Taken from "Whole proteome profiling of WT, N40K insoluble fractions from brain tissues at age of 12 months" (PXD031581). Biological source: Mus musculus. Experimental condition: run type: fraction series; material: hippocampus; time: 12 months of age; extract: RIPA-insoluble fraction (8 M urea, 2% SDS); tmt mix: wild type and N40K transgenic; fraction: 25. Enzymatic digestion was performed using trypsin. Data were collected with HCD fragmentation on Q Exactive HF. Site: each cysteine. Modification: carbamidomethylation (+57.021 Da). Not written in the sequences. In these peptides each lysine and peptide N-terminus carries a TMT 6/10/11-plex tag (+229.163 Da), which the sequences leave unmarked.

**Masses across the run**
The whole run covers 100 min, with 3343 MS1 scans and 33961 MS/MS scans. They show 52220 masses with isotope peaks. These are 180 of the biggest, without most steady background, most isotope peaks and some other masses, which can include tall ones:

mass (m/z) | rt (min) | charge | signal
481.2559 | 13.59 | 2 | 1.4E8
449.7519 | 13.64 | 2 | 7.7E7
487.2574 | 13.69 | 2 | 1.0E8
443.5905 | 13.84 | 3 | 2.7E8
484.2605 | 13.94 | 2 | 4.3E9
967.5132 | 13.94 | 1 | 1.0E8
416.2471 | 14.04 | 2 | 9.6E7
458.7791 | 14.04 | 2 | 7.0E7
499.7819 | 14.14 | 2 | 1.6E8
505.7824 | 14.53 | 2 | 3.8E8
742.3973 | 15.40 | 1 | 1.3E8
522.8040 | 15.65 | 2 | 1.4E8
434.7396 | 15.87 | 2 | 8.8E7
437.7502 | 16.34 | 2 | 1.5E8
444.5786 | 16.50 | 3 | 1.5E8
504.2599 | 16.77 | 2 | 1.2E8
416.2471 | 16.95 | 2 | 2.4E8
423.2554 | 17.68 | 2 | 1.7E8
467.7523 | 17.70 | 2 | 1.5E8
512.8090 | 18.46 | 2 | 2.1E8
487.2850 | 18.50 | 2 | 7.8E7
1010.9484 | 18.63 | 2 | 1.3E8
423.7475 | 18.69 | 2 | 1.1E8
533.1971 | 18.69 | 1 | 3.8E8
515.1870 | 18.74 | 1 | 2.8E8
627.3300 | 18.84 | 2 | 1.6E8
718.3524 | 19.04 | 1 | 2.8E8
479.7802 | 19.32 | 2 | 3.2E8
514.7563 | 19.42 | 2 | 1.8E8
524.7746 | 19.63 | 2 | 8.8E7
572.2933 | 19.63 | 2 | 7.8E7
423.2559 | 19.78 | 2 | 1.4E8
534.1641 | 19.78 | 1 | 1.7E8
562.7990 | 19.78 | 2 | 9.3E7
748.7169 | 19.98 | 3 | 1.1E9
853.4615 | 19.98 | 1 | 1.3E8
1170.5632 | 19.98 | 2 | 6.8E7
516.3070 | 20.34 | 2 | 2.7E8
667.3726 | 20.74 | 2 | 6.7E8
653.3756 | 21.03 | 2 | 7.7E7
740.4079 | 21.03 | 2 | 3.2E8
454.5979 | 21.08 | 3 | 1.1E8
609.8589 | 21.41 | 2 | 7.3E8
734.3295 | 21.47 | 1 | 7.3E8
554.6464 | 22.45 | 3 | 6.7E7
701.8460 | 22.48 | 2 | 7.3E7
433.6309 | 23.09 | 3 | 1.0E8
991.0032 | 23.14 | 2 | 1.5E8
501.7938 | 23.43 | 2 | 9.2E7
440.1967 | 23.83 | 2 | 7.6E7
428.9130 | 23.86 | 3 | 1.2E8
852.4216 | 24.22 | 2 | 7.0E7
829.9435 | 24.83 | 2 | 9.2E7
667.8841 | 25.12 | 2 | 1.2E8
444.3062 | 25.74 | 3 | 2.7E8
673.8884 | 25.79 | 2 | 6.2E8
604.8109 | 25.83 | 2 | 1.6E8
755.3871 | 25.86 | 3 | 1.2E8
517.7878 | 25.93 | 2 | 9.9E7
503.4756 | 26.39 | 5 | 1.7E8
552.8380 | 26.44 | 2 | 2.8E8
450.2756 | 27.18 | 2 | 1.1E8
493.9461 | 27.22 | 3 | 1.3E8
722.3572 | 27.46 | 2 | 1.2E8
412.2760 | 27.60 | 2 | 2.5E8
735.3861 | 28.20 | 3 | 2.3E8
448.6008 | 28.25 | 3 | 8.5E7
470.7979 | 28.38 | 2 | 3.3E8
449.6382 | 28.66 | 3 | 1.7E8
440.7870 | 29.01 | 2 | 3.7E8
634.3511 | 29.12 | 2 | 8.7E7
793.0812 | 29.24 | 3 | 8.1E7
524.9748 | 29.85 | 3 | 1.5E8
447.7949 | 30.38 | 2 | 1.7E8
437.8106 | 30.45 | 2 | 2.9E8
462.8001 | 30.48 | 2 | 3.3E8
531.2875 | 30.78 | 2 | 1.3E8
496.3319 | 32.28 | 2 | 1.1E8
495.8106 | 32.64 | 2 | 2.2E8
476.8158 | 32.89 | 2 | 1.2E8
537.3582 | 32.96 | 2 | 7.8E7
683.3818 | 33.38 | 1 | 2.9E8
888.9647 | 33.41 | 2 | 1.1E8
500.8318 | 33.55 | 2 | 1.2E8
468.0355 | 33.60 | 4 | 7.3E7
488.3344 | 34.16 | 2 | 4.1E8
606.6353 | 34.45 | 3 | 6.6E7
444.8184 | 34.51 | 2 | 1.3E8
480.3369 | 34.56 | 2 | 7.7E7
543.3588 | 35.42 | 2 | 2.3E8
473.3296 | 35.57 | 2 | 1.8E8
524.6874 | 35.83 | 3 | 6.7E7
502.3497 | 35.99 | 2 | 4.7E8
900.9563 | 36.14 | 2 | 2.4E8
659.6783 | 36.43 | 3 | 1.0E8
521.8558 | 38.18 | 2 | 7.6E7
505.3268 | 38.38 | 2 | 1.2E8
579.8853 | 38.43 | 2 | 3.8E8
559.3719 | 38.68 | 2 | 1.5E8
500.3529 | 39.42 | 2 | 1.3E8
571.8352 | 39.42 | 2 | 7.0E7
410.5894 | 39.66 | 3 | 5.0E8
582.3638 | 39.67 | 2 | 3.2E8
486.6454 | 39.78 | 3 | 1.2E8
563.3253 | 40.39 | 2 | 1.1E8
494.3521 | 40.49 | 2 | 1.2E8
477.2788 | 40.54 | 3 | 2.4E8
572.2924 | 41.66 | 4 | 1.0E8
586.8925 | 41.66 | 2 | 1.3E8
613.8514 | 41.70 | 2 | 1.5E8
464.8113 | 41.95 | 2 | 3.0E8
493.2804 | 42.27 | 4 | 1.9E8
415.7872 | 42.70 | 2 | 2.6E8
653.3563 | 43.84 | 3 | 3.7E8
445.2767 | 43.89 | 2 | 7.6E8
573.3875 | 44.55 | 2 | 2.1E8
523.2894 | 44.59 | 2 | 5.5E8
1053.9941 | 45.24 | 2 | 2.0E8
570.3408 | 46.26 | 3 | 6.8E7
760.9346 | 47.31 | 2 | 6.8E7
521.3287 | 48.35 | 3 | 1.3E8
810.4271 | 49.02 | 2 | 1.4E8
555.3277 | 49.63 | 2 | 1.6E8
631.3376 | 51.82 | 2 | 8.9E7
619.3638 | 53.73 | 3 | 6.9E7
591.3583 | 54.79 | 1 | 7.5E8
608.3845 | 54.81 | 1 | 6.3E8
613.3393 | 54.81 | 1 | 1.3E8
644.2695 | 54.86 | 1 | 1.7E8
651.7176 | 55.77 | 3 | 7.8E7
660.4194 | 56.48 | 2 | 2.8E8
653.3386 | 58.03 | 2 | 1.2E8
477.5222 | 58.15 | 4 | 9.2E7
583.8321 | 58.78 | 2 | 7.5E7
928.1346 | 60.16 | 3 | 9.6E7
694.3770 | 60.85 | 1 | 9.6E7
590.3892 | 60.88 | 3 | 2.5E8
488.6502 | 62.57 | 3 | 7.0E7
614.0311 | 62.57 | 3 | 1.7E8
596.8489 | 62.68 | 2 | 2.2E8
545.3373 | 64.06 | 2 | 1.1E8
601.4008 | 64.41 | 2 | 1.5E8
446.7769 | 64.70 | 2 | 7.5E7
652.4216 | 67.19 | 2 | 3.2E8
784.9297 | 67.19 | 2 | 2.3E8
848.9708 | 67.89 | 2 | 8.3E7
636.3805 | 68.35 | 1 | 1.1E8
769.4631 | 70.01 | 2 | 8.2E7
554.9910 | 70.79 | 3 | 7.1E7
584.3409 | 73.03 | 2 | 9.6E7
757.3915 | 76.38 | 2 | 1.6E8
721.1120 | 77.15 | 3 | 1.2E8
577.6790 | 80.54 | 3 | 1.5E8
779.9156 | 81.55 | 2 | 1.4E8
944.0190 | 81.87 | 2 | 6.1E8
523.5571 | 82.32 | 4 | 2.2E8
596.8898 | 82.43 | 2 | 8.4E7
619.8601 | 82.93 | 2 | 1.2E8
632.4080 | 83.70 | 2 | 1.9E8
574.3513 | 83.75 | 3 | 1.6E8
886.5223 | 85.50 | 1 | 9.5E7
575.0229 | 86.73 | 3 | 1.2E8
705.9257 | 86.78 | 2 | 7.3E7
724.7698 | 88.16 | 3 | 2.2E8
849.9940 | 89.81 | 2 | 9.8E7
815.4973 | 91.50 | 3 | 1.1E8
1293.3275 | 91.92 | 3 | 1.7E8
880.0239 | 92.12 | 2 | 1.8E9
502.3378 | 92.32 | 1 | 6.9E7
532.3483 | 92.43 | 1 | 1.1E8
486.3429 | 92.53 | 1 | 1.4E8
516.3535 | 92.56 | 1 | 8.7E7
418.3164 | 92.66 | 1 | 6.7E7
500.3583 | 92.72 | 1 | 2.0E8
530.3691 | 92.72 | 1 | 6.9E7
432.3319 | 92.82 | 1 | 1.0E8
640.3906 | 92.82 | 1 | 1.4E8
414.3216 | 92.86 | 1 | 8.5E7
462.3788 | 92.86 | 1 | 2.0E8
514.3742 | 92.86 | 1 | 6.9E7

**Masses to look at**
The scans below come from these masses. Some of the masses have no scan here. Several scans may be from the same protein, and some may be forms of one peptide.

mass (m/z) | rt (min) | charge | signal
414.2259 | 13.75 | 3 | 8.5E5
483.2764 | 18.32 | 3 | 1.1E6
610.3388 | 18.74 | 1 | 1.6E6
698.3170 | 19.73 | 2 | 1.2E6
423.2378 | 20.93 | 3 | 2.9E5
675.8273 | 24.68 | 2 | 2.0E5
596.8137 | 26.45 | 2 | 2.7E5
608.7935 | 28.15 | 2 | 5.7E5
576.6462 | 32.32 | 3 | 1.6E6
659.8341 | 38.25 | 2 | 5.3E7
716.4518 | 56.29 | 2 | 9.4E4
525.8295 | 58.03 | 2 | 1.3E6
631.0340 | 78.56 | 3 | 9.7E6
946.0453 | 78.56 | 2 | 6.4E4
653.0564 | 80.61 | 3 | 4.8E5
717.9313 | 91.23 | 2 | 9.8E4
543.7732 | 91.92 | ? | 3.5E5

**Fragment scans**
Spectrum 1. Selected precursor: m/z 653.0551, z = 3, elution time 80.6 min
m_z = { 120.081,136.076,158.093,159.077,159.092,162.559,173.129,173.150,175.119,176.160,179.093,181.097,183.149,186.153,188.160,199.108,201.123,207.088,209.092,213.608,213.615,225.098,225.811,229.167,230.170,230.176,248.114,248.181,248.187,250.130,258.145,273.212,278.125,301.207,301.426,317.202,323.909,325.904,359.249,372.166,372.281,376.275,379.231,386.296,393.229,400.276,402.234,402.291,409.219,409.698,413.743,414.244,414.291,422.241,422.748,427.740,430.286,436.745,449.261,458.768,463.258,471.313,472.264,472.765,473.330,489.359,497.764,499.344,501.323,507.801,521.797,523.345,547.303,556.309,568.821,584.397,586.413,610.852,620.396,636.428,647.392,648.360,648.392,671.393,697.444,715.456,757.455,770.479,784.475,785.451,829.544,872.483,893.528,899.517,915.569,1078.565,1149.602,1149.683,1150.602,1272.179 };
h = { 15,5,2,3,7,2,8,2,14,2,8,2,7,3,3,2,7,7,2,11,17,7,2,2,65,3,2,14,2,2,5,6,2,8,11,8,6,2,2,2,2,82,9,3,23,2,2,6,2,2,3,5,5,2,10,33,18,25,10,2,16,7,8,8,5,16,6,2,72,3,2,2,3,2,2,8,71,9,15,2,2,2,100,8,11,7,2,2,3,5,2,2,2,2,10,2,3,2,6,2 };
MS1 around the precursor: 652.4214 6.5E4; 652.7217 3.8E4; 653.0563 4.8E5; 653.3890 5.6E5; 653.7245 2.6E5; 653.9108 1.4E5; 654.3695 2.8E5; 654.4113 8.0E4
Likeliest peptide: SIAFHSAVSLEPIK
Probability: 0.99
Protein: Serine-threonine kinase receptor-associated protein (Strap, Q9Z1Z2)
Ions assigned: 120.081 = imm F | 159.077 = internal SA | 173.129 = internal SL-CO | 201.123 = internal SL | 207.088 = internal HS-H2O | 225.098 = internal HS | 230.170 = cleaved tag | 258.145 = internal SAV | 317.202 = b1 | 359.249 = y1-NH3 | 372.166 = internal FHS | 376.275 = y1 | 393.229 = b5++ | 402.291 = a2 | 427.740 = b6-H2O++ | 430.286 = b2 | 436.745 = b6++ | 463.258 = b7-H2O++ | 472.264 = b7++ | 472.765 = b7++ M+1 | 473.330 = a3 | 489.359 = y2 | 501.323 = b3 | 521.797 = b8++ | 556.309 = b9-H2O++ | 586.413 = y3 | 620.396 = a4 | 648.392 = b4 | 697.444 = y4-H2O | 715.456 = y4 | 757.455 = a5 | 785.451 = b5 | 872.483 = b6 | 915.569 = y6

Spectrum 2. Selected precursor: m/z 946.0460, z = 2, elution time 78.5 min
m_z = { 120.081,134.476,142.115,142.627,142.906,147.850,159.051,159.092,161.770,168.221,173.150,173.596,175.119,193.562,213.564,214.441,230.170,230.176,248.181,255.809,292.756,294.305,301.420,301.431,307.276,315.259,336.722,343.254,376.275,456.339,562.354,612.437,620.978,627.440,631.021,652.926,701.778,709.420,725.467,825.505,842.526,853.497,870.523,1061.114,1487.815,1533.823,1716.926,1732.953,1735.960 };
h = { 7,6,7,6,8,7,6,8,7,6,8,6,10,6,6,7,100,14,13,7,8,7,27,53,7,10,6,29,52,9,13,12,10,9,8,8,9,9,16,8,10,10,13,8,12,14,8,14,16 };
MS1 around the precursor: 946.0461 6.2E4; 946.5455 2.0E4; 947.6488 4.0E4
Likeliest peptide: ILREEGPSAFWK
Probability: 0.99
Protein: Electrogenic aspartate/glutamate antiporter SLC25A12, mitochondrial (Slc25a12, Q8BH59)
Ions assigned: 120.081 = imm F | 159.092 = imm W | 230.170 = cleaved tag | 315.259 = a1 | 343.254 = b1 | 376.275 = y1 | 456.339 = b2 | 562.354 = y2 | 612.437 = b3 | 709.420 = y3 | 842.526 = a5 | 853.497 = b5-NH3 | 870.523 = b5

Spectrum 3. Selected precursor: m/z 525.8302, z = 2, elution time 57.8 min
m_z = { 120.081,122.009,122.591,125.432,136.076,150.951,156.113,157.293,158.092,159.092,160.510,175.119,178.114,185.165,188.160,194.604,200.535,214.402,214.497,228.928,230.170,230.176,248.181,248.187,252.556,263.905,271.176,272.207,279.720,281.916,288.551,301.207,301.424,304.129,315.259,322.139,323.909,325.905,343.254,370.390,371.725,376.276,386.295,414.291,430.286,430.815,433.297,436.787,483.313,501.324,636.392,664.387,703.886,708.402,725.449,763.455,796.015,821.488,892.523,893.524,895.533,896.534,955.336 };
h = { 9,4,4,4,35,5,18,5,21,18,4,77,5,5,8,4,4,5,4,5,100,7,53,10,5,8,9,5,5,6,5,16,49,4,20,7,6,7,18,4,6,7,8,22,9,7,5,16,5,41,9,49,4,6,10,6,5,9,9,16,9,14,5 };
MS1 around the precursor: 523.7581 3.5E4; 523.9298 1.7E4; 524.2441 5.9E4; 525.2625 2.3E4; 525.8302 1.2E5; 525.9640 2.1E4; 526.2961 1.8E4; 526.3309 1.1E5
Likeliest peptide: ISAYVLR
Probability: 0.45
Runners-up: LSAYVLR (prob. 0.45)
Protein: Paraneoplastic antigen Ma2 homolog (Pnma2, Q8BHK0) (or a close relative)
Ions assigned, taking the likeliest candidate: 136.076 = imm Y | 158.092 = y1-NH3 | 175.119 = y1 | 230.170 = cleaved tag | 271.176 = y2-NH3 | 304.129 = internal SAY-H2O | 315.259 = a1 | 322.139 = internal SAY | 343.254 = b1 | 430.286 = b2 | 483.313 = b3-H2O | 501.324 = b3 | 636.392 = a4 | 664.387 = b4 | 708.402 = y6 | 763.455 = b5

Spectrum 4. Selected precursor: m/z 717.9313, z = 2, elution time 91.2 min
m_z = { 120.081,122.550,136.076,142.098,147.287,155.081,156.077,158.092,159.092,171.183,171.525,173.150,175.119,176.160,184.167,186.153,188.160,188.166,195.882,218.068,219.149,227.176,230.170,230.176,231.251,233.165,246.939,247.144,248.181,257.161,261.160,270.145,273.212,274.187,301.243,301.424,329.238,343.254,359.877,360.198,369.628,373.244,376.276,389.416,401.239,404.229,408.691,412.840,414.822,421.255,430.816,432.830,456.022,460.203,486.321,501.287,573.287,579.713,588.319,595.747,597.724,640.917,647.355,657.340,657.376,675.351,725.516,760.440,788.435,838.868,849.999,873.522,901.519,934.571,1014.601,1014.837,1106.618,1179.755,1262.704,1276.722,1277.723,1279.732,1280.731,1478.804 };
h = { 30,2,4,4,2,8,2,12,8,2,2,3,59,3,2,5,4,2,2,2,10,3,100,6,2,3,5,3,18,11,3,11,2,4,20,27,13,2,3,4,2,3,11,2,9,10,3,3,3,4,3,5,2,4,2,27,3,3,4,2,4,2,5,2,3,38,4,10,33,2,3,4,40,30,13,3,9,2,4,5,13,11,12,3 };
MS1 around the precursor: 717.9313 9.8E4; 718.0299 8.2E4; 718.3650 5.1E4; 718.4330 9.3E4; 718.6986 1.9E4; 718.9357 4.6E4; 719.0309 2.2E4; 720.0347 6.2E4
Likeliest peptide: VGDSSLLIFVR
Probability: 0.99
Protein: GAS2-like protein 1 (Gas2l1, Q8JZP9)
Ions assigned: 120.081 = imm F | 158.092 = y1-NH3 | 175.119 = y1 | 219.149 = internal FV-CO | 227.176 = internal LL | 230.170 = cleaved tag | 233.165 = internal IF-CO | 247.144 = internal FV | 257.161 = y2-NH3 | 261.160 = internal IF | 274.187 = y2 | 301.243 = a1 | 329.238 = b1 | 401.239 = internal SSLL | 404.229 = y3-NH3 | 421.255 = y3 | 501.287 = b3 | 588.319 = b4 | 647.355 = a5 | 657.340 = b5-H2O | 675.351 = b5 | 760.440 = a6 | 788.435 = b6 | 873.522 = a7 | 901.519 = b7 | 934.571 = y8 | 1014.601 = b8 | 1106.618 = y10

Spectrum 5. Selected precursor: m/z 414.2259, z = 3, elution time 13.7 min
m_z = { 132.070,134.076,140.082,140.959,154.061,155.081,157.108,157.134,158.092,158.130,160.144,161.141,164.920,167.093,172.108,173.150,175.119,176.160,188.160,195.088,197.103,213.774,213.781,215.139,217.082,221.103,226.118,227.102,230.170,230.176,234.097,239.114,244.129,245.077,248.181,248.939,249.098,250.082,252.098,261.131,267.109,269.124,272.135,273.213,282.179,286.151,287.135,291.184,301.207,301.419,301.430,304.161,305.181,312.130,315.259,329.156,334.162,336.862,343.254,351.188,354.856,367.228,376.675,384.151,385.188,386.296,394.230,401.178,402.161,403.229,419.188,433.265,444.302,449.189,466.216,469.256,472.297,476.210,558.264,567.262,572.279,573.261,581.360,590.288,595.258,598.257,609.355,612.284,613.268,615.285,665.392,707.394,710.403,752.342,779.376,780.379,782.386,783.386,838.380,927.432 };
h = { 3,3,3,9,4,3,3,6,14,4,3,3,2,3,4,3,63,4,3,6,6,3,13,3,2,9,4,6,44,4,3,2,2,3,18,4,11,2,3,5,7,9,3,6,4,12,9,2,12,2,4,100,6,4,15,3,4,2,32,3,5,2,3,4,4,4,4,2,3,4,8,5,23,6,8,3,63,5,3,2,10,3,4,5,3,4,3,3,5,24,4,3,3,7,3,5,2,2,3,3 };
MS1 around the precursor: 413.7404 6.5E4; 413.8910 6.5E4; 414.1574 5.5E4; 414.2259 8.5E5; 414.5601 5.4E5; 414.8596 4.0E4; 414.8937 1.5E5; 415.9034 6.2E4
Likeliest peptide: LEHGRDER
Probability: 0.99
Protein: E3 ubiquitin-protein ligase NEURL1 (Neurl1, Q923S6)
Ions assigned: 157.108 = y1-H2O | 158.092 = y1-NH3 | 167.093 = internal HG-CO | 175.119 = y1 | 195.088 = internal HG | 217.082 = internal DE-CO | 230.170 = cleaved tag | 239.114 = internal EH-CO | 245.077 = internal DE | 249.098 = internal EH-H2O | 267.109 = internal EH | 272.135 = internal RD | 286.151 = y2-H2O | 287.135 = y2-NH3 | 304.161 = y2 | 305.181 = b3++ | 315.259 = a1 | 329.156 = internal GRD | 343.254 = b1 | 351.188 = internal HGR | 376.675 = y6-NH3++ | 385.188 = y6++ | 401.178 = y3-H2O | 402.161 = y3-NH3 | 403.229 = b5-NH3++ | 419.188 = y3 | 444.302 = a2 | 466.216 = internal HGRD | 469.256 = b6++ | 472.297 = b2 | 558.264 = y4-NH3 | 581.360 = a3 | 609.355 = b3 | 615.285 = y5-NH3 | 752.342 = y6-NH3

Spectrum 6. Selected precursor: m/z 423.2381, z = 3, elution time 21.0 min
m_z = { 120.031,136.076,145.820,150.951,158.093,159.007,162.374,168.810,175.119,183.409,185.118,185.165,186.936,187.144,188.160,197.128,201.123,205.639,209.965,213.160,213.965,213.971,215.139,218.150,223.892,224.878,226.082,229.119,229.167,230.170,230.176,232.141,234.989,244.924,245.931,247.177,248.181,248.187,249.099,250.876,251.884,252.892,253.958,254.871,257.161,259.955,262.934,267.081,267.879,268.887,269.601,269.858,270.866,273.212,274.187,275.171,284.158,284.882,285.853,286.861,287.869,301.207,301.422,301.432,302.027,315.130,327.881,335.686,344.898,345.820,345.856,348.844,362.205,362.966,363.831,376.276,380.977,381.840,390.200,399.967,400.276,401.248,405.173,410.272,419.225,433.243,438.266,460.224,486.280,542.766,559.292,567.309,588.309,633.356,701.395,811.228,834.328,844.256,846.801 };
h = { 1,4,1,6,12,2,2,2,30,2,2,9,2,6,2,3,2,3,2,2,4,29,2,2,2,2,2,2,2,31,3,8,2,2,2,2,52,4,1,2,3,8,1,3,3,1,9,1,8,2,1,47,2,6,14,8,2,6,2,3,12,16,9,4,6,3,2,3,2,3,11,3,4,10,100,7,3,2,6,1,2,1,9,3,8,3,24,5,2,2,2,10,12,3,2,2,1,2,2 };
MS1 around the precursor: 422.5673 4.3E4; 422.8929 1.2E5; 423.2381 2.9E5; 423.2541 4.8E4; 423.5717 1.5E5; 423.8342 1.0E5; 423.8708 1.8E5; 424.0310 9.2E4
Likeliest peptide: AHEIANEVR
Probability: 0.99
Protein: Dynein axonemal heavy chain 1 (Dnah1, E9Q8T7)
Ions assigned: 158.093 = y1-NH3 | 175.119 = y1 | 230.170 = cleaved tag | 257.161 = y2-NH3 | 273.212 = a1 | 274.187 = y2 | 284.158 = b3++ | 301.207 = b1 | 315.130 = internal ANE | 410.272 = a2 | 433.243 = b6++ | 438.266 = b2 | 567.309 = b3 | 588.309 = y5 | 701.395 = y6

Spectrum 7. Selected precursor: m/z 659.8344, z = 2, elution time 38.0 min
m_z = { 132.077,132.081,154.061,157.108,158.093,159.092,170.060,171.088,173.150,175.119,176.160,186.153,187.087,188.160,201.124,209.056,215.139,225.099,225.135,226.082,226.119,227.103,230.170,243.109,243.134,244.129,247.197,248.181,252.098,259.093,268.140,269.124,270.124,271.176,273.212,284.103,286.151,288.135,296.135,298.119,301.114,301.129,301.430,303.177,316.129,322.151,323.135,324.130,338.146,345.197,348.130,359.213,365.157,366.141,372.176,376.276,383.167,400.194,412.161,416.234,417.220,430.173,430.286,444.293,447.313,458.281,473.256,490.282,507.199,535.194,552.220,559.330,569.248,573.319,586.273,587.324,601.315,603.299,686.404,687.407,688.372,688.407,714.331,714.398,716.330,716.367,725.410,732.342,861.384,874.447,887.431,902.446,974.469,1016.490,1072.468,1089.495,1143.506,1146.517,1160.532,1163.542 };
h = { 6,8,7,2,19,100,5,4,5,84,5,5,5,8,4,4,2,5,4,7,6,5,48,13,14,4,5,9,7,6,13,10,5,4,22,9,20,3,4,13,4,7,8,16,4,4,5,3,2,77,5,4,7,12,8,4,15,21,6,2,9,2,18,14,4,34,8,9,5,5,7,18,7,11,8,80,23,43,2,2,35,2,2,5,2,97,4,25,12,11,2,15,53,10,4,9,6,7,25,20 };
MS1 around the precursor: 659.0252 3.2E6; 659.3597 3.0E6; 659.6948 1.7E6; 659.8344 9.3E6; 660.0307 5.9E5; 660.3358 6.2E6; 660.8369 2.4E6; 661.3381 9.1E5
Likeliest peptide: DLEEWNQR
Probability: 0.99
Protein: Clathrin light chain B (Cltb, Q6IRU5)
Ions assigned: 157.108 = y1-H2O | 158.093 = y1-NH3 | 159.092 = imm W | 175.119 = y1 | 215.139 = internal LE-CO | 230.170 = cleaved tag | 243.109 = internal NQ | 243.134 = internal LE | 259.093 = internal EE | 286.151 = y2-NH3 | 288.135 = internal EW-CO | 298.119 = internal EW-H2O | 301.129 = internal WN | 303.177 = y2 | 316.129 = internal EW | 345.197 = b1 | 372.176 = internal LEE | 400.194 = y3-NH3 | 412.161 = internal EWN-H2O | 417.220 = y3 | 430.173 = internal EWN | 430.286 = a2 | 458.281 = b2 | 559.330 = a3 | 586.273 = y4-NH3 | 587.324 = b3 | 603.299 = y4 | 688.372 = a4 | 714.331 = y5-H2O | 716.367 = b4 | 732.342 = y5 | 861.384 = y6 | 874.447 = a5 | 902.446 = b5 | 974.469 = y7 | 1016.490 = b6
Probable second peptide in the scan: EGGQLPPGHSVQDGVLR/3 at m/z 659.02, with 416.234 = b2 | 444.293 = y4 | 473.256 = b3 | 601.315 = b4 | 714.398 = b5

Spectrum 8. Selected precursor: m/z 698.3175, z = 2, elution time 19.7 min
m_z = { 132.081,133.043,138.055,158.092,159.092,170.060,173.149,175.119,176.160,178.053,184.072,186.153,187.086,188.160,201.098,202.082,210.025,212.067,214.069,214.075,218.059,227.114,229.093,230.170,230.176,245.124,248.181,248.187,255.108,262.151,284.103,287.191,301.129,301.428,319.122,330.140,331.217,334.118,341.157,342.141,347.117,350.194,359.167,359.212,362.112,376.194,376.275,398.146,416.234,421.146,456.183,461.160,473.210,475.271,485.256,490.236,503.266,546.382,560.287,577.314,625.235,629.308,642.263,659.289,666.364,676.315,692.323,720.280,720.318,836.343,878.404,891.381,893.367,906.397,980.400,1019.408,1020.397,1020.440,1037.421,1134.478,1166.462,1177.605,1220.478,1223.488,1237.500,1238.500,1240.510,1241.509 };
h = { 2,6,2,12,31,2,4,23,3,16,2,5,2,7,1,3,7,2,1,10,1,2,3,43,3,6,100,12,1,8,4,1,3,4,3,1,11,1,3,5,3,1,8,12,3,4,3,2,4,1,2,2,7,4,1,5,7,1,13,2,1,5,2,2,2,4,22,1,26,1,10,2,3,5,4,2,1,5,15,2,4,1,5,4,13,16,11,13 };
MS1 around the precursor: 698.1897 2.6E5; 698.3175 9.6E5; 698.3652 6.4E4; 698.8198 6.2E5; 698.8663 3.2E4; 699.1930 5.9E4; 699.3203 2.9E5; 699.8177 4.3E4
Likeliest peptide: EGSGCWNNSR
Probability: 0.99
Protein: Paraneoplastic antigen Ma2 homolog (Pnma2, Q8BHK0)
Ions assigned: 133.043 = imm C(cam) | 158.092 = y1-NH3 | 159.092 = imm W | 175.119 = y1 | 184.072 = internal GSG-H2O | 202.082 = internal GSG | 230.170 = cleaved tag | 245.124 = y2-NH3 | 262.151 = y2 | 331.217 = a1 | 359.167 = y3-NH3 | 359.212 = b1 | 362.112 = internal GSGC | 376.194 = y3 | 416.234 = b2 | 461.160 = internal CWN | 473.210 = y4-NH3 | 475.271 = a3 | 485.256 = b3-H2O | 490.236 = y4 | 503.266 = b3 | 560.287 = b4 | 659.289 = y5-NH3 | 676.315 = y5 | 692.323 = a5 | 720.318 = b5 | 836.343 = y6 | 878.404 = a6 | 893.367 = y7 | 906.397 = b6 | 980.400 = y8 | 1019.408 = y9-H2O | 1020.397 = y9-NH3 | 1020.440 = b7 | 1037.421 = y9 | 1134.478 = b8

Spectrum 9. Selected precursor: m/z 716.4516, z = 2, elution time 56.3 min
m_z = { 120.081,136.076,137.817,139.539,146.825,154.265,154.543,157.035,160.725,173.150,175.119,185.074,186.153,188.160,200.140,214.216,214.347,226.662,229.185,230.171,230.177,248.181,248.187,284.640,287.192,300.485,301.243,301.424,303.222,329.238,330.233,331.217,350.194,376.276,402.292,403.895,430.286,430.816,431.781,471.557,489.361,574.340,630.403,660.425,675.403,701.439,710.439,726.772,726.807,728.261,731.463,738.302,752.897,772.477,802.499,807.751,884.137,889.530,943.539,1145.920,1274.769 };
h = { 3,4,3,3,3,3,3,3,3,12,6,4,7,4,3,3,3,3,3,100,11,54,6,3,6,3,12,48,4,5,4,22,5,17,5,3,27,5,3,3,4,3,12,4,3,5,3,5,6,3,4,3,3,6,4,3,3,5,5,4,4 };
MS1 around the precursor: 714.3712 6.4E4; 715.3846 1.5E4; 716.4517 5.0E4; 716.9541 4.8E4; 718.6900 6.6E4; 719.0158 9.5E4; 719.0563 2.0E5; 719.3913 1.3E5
Likeliest peptide: TVISAAGNLK
Probability: 0.99
Protein: Dynein axonemal heavy chain 1 (Dnah1, E9Q8T7)
Ions assigned: 230.171 = cleaved tag | 303.222 = a1 | 331.217 = b1 | 376.276 = y1 | 402.292 = a2 | 430.286 = b2 | 489.361 = y2 | 630.403 = b4 | 660.425 = y4 | 701.439 = b5 | 731.463 = y5 | 772.477 = b6 | 802.499 = y6 | 889.530 = y7 | 943.539 = b8

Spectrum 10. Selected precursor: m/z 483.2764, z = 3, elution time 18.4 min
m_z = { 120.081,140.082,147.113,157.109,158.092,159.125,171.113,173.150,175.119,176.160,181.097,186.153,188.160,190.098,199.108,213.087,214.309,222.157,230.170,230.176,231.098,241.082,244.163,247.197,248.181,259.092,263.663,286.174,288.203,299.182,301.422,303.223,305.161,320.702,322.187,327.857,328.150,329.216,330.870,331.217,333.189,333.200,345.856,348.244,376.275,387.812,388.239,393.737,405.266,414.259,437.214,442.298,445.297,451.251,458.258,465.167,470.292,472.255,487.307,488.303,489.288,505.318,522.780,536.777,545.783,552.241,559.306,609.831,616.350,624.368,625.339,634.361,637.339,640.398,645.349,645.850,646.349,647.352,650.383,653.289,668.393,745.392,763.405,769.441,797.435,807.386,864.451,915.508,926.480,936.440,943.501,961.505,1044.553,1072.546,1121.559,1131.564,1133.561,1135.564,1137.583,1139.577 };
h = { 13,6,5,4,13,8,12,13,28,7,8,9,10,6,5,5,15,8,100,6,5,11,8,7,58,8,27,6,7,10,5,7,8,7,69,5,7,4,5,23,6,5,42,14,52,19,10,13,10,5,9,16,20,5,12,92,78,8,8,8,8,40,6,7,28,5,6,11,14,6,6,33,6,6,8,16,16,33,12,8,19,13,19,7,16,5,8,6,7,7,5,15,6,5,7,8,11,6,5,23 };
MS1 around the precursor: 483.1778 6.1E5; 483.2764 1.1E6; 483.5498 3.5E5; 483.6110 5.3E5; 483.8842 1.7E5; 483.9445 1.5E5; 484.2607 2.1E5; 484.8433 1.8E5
Likeliest peptide: TRPTEEEK
Probability: 0.99
Protein: Inactive tyrosine-protein kinase PRAG1 (Prag1, Q571I4)
Ions assigned: 230.170 = cleaved tag | 244.163 = b2++ | 303.223 = a1 | 328.150 = internal PTE | 331.217 = b1 | 376.275 = y1 | 470.292 = b2-NH3 | 472.255 = b6++ | 487.307 = y2-H2O | 505.318 = y2 | 536.777 = b7++ | 559.306 = y7++ | 616.350 = y3-H2O | 634.361 = y3 | 668.393 = b4-NH3 | 745.392 = y4-H2O | 763.405 = y4 | 797.435 = b5-NH3 | 864.451 = y5 | 915.508 = a6 | 926.480 = b6-NH3 | 943.501 = b6 | 961.505 = y6 | 1044.553 = a7 | 1072.546 = b7

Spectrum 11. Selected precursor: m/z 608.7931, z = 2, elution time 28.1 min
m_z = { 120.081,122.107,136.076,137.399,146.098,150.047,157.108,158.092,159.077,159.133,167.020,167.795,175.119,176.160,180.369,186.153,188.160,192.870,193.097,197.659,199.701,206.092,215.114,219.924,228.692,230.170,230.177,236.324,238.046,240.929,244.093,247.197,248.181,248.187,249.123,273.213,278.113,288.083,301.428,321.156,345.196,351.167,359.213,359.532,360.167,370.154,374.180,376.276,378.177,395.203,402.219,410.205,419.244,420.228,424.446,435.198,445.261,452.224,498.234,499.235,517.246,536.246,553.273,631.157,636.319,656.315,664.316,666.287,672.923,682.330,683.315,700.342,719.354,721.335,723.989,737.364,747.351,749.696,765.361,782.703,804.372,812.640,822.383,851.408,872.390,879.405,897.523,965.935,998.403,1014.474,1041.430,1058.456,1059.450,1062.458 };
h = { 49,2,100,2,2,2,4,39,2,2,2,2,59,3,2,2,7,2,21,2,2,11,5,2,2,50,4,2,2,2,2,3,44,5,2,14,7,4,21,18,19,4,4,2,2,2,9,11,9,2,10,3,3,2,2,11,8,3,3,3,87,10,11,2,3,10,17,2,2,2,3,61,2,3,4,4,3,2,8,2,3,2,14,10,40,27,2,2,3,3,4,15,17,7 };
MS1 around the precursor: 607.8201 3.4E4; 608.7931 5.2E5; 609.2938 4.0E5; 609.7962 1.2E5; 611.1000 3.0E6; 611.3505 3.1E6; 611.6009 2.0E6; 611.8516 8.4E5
Likeliest peptide: N[Deamidated]GDFTGGYR
Probability: 0.99
Protein: Neuronal tyrosine-phosphorylated phosphoinositide-3-kinase adapter 1 (Nyap1, Q6PFX7)
Ions assigned: 120.081 = imm F | 136.076 = imm Y | 157.108 = y1-H2O | 158.092 = y1-NH3 | 159.077 = internal TG | 175.119 = y1 | 230.170 = cleaved tag | 249.123 = internal FT | 278.113 = internal GGY | 321.156 = y2-NH3 | 345.196 = b1 | 378.177 = y3-NH3 | 395.203 = y3 | 402.219 = b2 | 435.198 = y4-NH3 | 452.224 = y4 | 499.235 = b3-H2O | 517.246 = b3 | 536.246 = y5-NH3 | 553.273 = y5 | 636.319 = a4 | 664.316 = b4 | 682.330 = y6-H2O | 683.315 = y6-NH3 | 700.342 = y6 | 737.364 = a5 | 747.351 = b5-H2O | 765.361 = b5 | 804.372 = b6-H2O | 822.383 = b6 | 851.408 = a7 | 872.390 = y8 | 879.405 = b7

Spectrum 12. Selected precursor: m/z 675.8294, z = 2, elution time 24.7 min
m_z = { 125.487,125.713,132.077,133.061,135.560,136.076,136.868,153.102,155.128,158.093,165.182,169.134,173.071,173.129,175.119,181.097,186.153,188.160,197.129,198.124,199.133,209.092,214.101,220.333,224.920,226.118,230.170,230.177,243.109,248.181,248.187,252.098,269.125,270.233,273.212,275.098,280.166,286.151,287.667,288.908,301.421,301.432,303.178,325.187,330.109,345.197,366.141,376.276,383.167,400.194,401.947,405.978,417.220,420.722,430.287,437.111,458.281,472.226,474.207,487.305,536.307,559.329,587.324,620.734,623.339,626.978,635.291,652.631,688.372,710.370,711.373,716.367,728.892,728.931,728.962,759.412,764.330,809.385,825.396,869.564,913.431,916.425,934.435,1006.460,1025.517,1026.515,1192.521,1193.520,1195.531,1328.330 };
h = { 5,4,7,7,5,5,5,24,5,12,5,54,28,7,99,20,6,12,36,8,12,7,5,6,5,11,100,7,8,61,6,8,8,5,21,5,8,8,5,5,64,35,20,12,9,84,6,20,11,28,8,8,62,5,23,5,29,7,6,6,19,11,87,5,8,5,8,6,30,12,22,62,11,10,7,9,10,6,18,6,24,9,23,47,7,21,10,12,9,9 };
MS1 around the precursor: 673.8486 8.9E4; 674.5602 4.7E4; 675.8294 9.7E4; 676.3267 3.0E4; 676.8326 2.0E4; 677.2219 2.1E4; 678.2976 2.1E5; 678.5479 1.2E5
Relative to scan 7, this peptide measures about 31.99 Da heavier. Shared peaks include that scan's b1, b2, b3, b4, y1, y2 and y3. Moved by the same mass: scan 7's b5 to 934.435, y4 to 635.291, y5 to 764.330, y7 to 1006.460.
Likeliest peptide: DLEEW[Dioxidation]NQR
Probability: 0.90
Protein: Clathrin light chain B (Cltb, Q6IRU5)
Ions assigned: 158.093 = y1-NH3 | 175.119 = y1 | 230.170 = cleaved tag | 286.151 = y2-NH3 | 303.178 = y2 | 345.197 = b1 | 400.194 = y3-NH3 | 417.220 = y3 | 430.287 = a2 | 458.281 = b2 | 559.329 = a3 | 587.324 = b3 | 635.291 = y4 | 688.372 = a4 | 716.367 = b4 | 764.330 = y5 | 916.425 = b5-H2O | 934.435 = b5 | 1006.460 = y7

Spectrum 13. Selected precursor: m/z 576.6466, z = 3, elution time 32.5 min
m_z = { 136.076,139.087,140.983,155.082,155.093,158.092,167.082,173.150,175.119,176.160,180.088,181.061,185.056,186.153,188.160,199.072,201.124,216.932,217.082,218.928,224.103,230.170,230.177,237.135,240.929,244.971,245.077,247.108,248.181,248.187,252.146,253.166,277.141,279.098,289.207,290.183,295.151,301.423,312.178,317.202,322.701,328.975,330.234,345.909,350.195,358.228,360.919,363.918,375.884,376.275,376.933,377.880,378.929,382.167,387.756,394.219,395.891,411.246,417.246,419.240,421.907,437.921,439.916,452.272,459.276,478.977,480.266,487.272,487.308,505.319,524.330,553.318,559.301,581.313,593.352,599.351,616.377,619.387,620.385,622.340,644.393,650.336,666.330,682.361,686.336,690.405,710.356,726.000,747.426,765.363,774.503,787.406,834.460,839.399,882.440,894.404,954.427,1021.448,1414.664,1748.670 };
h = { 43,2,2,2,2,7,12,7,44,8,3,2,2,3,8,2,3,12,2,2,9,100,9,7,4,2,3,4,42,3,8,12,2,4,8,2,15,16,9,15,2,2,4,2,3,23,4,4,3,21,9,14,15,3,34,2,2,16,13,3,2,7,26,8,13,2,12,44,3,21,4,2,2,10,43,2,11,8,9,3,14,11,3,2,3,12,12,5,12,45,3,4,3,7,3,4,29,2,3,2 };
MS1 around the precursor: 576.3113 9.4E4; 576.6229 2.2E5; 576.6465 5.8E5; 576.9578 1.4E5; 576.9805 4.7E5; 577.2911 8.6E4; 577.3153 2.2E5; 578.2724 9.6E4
Likeliest peptide: SYTEEDLREK
Probability: 0.99
Protein: RNA-binding protein 45 (Rbm45, Q8BHN5)
Ions assigned: 136.076 = imm Y | 230.170 = cleaved tag | 253.166 = y2++ | 289.207 = a1 | 317.202 = b1 | 322.701 = y3-NH3++ | 376.275 = y1 | 387.756 = y4++ | 452.272 = a2 | 480.266 = b2 | 487.308 = y2-H2O | 505.319 = y2 | 553.318 = a3 | 581.313 = b3 | 644.393 = y3-NH3 | 682.361 = a4 | 710.356 = b4 | 774.503 = y4 | 839.399 = b5 | 954.427 = b6

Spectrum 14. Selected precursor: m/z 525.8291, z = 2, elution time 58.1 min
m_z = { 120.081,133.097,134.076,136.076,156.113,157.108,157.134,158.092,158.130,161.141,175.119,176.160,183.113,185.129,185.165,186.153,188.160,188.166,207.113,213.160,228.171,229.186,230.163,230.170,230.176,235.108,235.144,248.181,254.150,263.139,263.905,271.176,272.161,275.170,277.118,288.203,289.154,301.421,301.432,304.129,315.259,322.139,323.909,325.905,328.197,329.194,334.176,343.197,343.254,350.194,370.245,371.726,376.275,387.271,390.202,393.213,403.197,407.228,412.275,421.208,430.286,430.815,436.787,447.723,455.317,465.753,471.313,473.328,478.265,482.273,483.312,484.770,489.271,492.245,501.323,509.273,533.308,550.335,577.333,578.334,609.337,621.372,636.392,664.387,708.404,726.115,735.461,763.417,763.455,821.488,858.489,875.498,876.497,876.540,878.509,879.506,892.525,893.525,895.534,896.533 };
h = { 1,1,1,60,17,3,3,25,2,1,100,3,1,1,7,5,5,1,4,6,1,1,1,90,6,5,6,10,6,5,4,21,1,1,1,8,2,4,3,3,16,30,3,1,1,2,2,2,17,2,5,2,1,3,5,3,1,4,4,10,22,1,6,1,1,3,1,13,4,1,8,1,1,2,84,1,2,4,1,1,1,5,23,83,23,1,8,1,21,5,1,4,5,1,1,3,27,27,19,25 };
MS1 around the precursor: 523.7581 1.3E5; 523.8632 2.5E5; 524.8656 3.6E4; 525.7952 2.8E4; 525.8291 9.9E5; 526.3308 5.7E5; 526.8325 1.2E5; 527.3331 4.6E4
Likeliest peptide: ISAYVLR
Probability: 0.50
Runners-up: LSAYVLR (prob. 0.50)
Protein: Paraneoplastic antigen Ma2 homolog (Pnma2, Q8BHK0) (or a close relative)
Ions assigned, taking the likeliest candidate: 136.076 = imm Y | 157.108 = y1-H2O | 158.092 = y1-NH3 | 175.119 = y1 | 185.165 = internal VL-CO | 207.113 = internal AY-CO | 213.160 = internal VL | 230.170 = cleaved tag | 235.108 = internal AY | 235.144 = internal YV-CO | 263.139 = internal YV | 271.176 = y2-NH3 | 288.203 = y2 | 304.129 = internal SAY-H2O | 315.259 = a1 | 322.139 = internal SAY | 334.176 = internal AYV | 343.254 = b1 | 370.245 = y3-NH3 | 387.271 = y3 | 412.275 = b2-H2O | 421.208 = internal SAYV | 430.286 = b2 | 473.328 = a3 | 483.312 = b3-H2O | 501.323 = b3 | 533.308 = y4-NH3 | 550.335 = y4 | 621.372 = y5 | 636.392 = a4 | 664.387 = b4 | 708.404 = y6 | 735.461 = a5 | 763.455 = b5 | 876.540 = b6

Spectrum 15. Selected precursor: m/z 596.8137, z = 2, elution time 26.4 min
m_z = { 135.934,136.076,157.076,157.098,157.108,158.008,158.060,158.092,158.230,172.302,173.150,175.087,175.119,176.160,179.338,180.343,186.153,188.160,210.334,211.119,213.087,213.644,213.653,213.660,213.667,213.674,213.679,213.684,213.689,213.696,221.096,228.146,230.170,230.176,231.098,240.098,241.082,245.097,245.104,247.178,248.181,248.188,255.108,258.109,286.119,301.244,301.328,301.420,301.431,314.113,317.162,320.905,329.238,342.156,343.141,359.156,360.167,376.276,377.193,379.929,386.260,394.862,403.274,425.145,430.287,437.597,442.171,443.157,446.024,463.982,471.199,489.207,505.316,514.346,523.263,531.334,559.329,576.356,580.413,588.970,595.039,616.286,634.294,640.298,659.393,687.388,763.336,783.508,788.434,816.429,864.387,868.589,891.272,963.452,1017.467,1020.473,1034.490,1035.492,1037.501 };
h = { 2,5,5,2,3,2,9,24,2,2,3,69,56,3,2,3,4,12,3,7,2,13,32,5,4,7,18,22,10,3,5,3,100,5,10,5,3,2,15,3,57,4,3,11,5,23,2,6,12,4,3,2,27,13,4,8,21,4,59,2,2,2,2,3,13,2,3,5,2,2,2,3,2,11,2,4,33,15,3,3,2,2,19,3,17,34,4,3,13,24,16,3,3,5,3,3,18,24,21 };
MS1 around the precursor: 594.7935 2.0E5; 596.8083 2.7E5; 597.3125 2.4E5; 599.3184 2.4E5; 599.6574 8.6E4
Likeliest peptide: VTEQEW[Oxidation]R
Probability: 0.90
Protein: Clathrin light chain B (Cltb, Q6IRU5)
Ions assigned: 157.108 = y1-H2O | 158.092 = y1-NH3 | 175.119 = y1 | 230.170 = cleaved tag | 301.244 = a1 | 329.238 = b1 | 359.156 = internal TEQ | 360.167 = y2-NH3 | 377.193 = y2 | 430.287 = b2 | 489.207 = y3-NH3 | 531.334 = a3 | 559.329 = b3 | 616.286 = y4-H2O | 634.294 = y4 | 659.393 = a4 | 687.388 = b4 | 763.336 = y5 | 788.434 = a5 | 816.429 = b5 | 864.387 = y6

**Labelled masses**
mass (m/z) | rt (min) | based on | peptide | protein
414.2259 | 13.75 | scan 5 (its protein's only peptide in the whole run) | LEHGRDER | Neurl1 (rests on one peptide)
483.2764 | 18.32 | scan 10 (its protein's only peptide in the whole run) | TRPTEEEK | Prag1 (rests on one peptide)
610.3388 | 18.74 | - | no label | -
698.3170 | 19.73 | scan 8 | EGSGCWNNSR | Pnma2
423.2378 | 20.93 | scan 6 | AHEIANEVR | Dnah1
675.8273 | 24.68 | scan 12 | DLEEW[Dioxidation]NQR | Cltb
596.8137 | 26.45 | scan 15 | VTEQEW[Oxidation]R | Cltb
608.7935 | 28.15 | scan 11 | N[Deamidated]GDFTGGYR | Nyap1
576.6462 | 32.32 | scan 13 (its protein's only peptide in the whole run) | SYTEEDLREK | Rbm45 (rests on one peptide)
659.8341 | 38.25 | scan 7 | DLEEWNQR | Cltb
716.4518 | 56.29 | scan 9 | TVISAAGNLK | Dnah1
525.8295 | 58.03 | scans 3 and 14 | ISAYVLR (I or L uncertain) | Pnma2 (or a close relative)
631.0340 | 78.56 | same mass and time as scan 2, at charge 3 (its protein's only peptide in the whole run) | ILREEGPSAFWK | Slc25a12 (rests on one peptide)
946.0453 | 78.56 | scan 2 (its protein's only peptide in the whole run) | ILREEGPSAFWK | Slc25a12 (rests on one peptide)
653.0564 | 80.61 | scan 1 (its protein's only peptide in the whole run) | SIAFHSAVSLEPIK | Strap (rests on one peptide)
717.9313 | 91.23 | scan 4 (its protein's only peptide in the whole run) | VGDSSLLIFVR | Gas2l1 (rests on one peptide)
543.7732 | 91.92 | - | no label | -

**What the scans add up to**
- Scans 3, 8 and 14: 2 peptides of Paraneoplastic antigen Ma2 homolog (Pnma2, Q8BHK0). These scans cover residues 265-271 and 354-363 of its 365 residues. 1 of the peptides could also come from a close relative.
- Scans 6 and 9: 2 peptides of Dynein axonemal heavy chain 1 (Dnah1, E9Q8T7). These scans cover residues 957-965 and 1745-1754 of its 4250 residues.
- Scans 7, 12 and 15: 2 peptides of Clathrin light chain B (Cltb, Q6IRU5). These scans cover residues 123-129 and 135-142 of its 229 residues.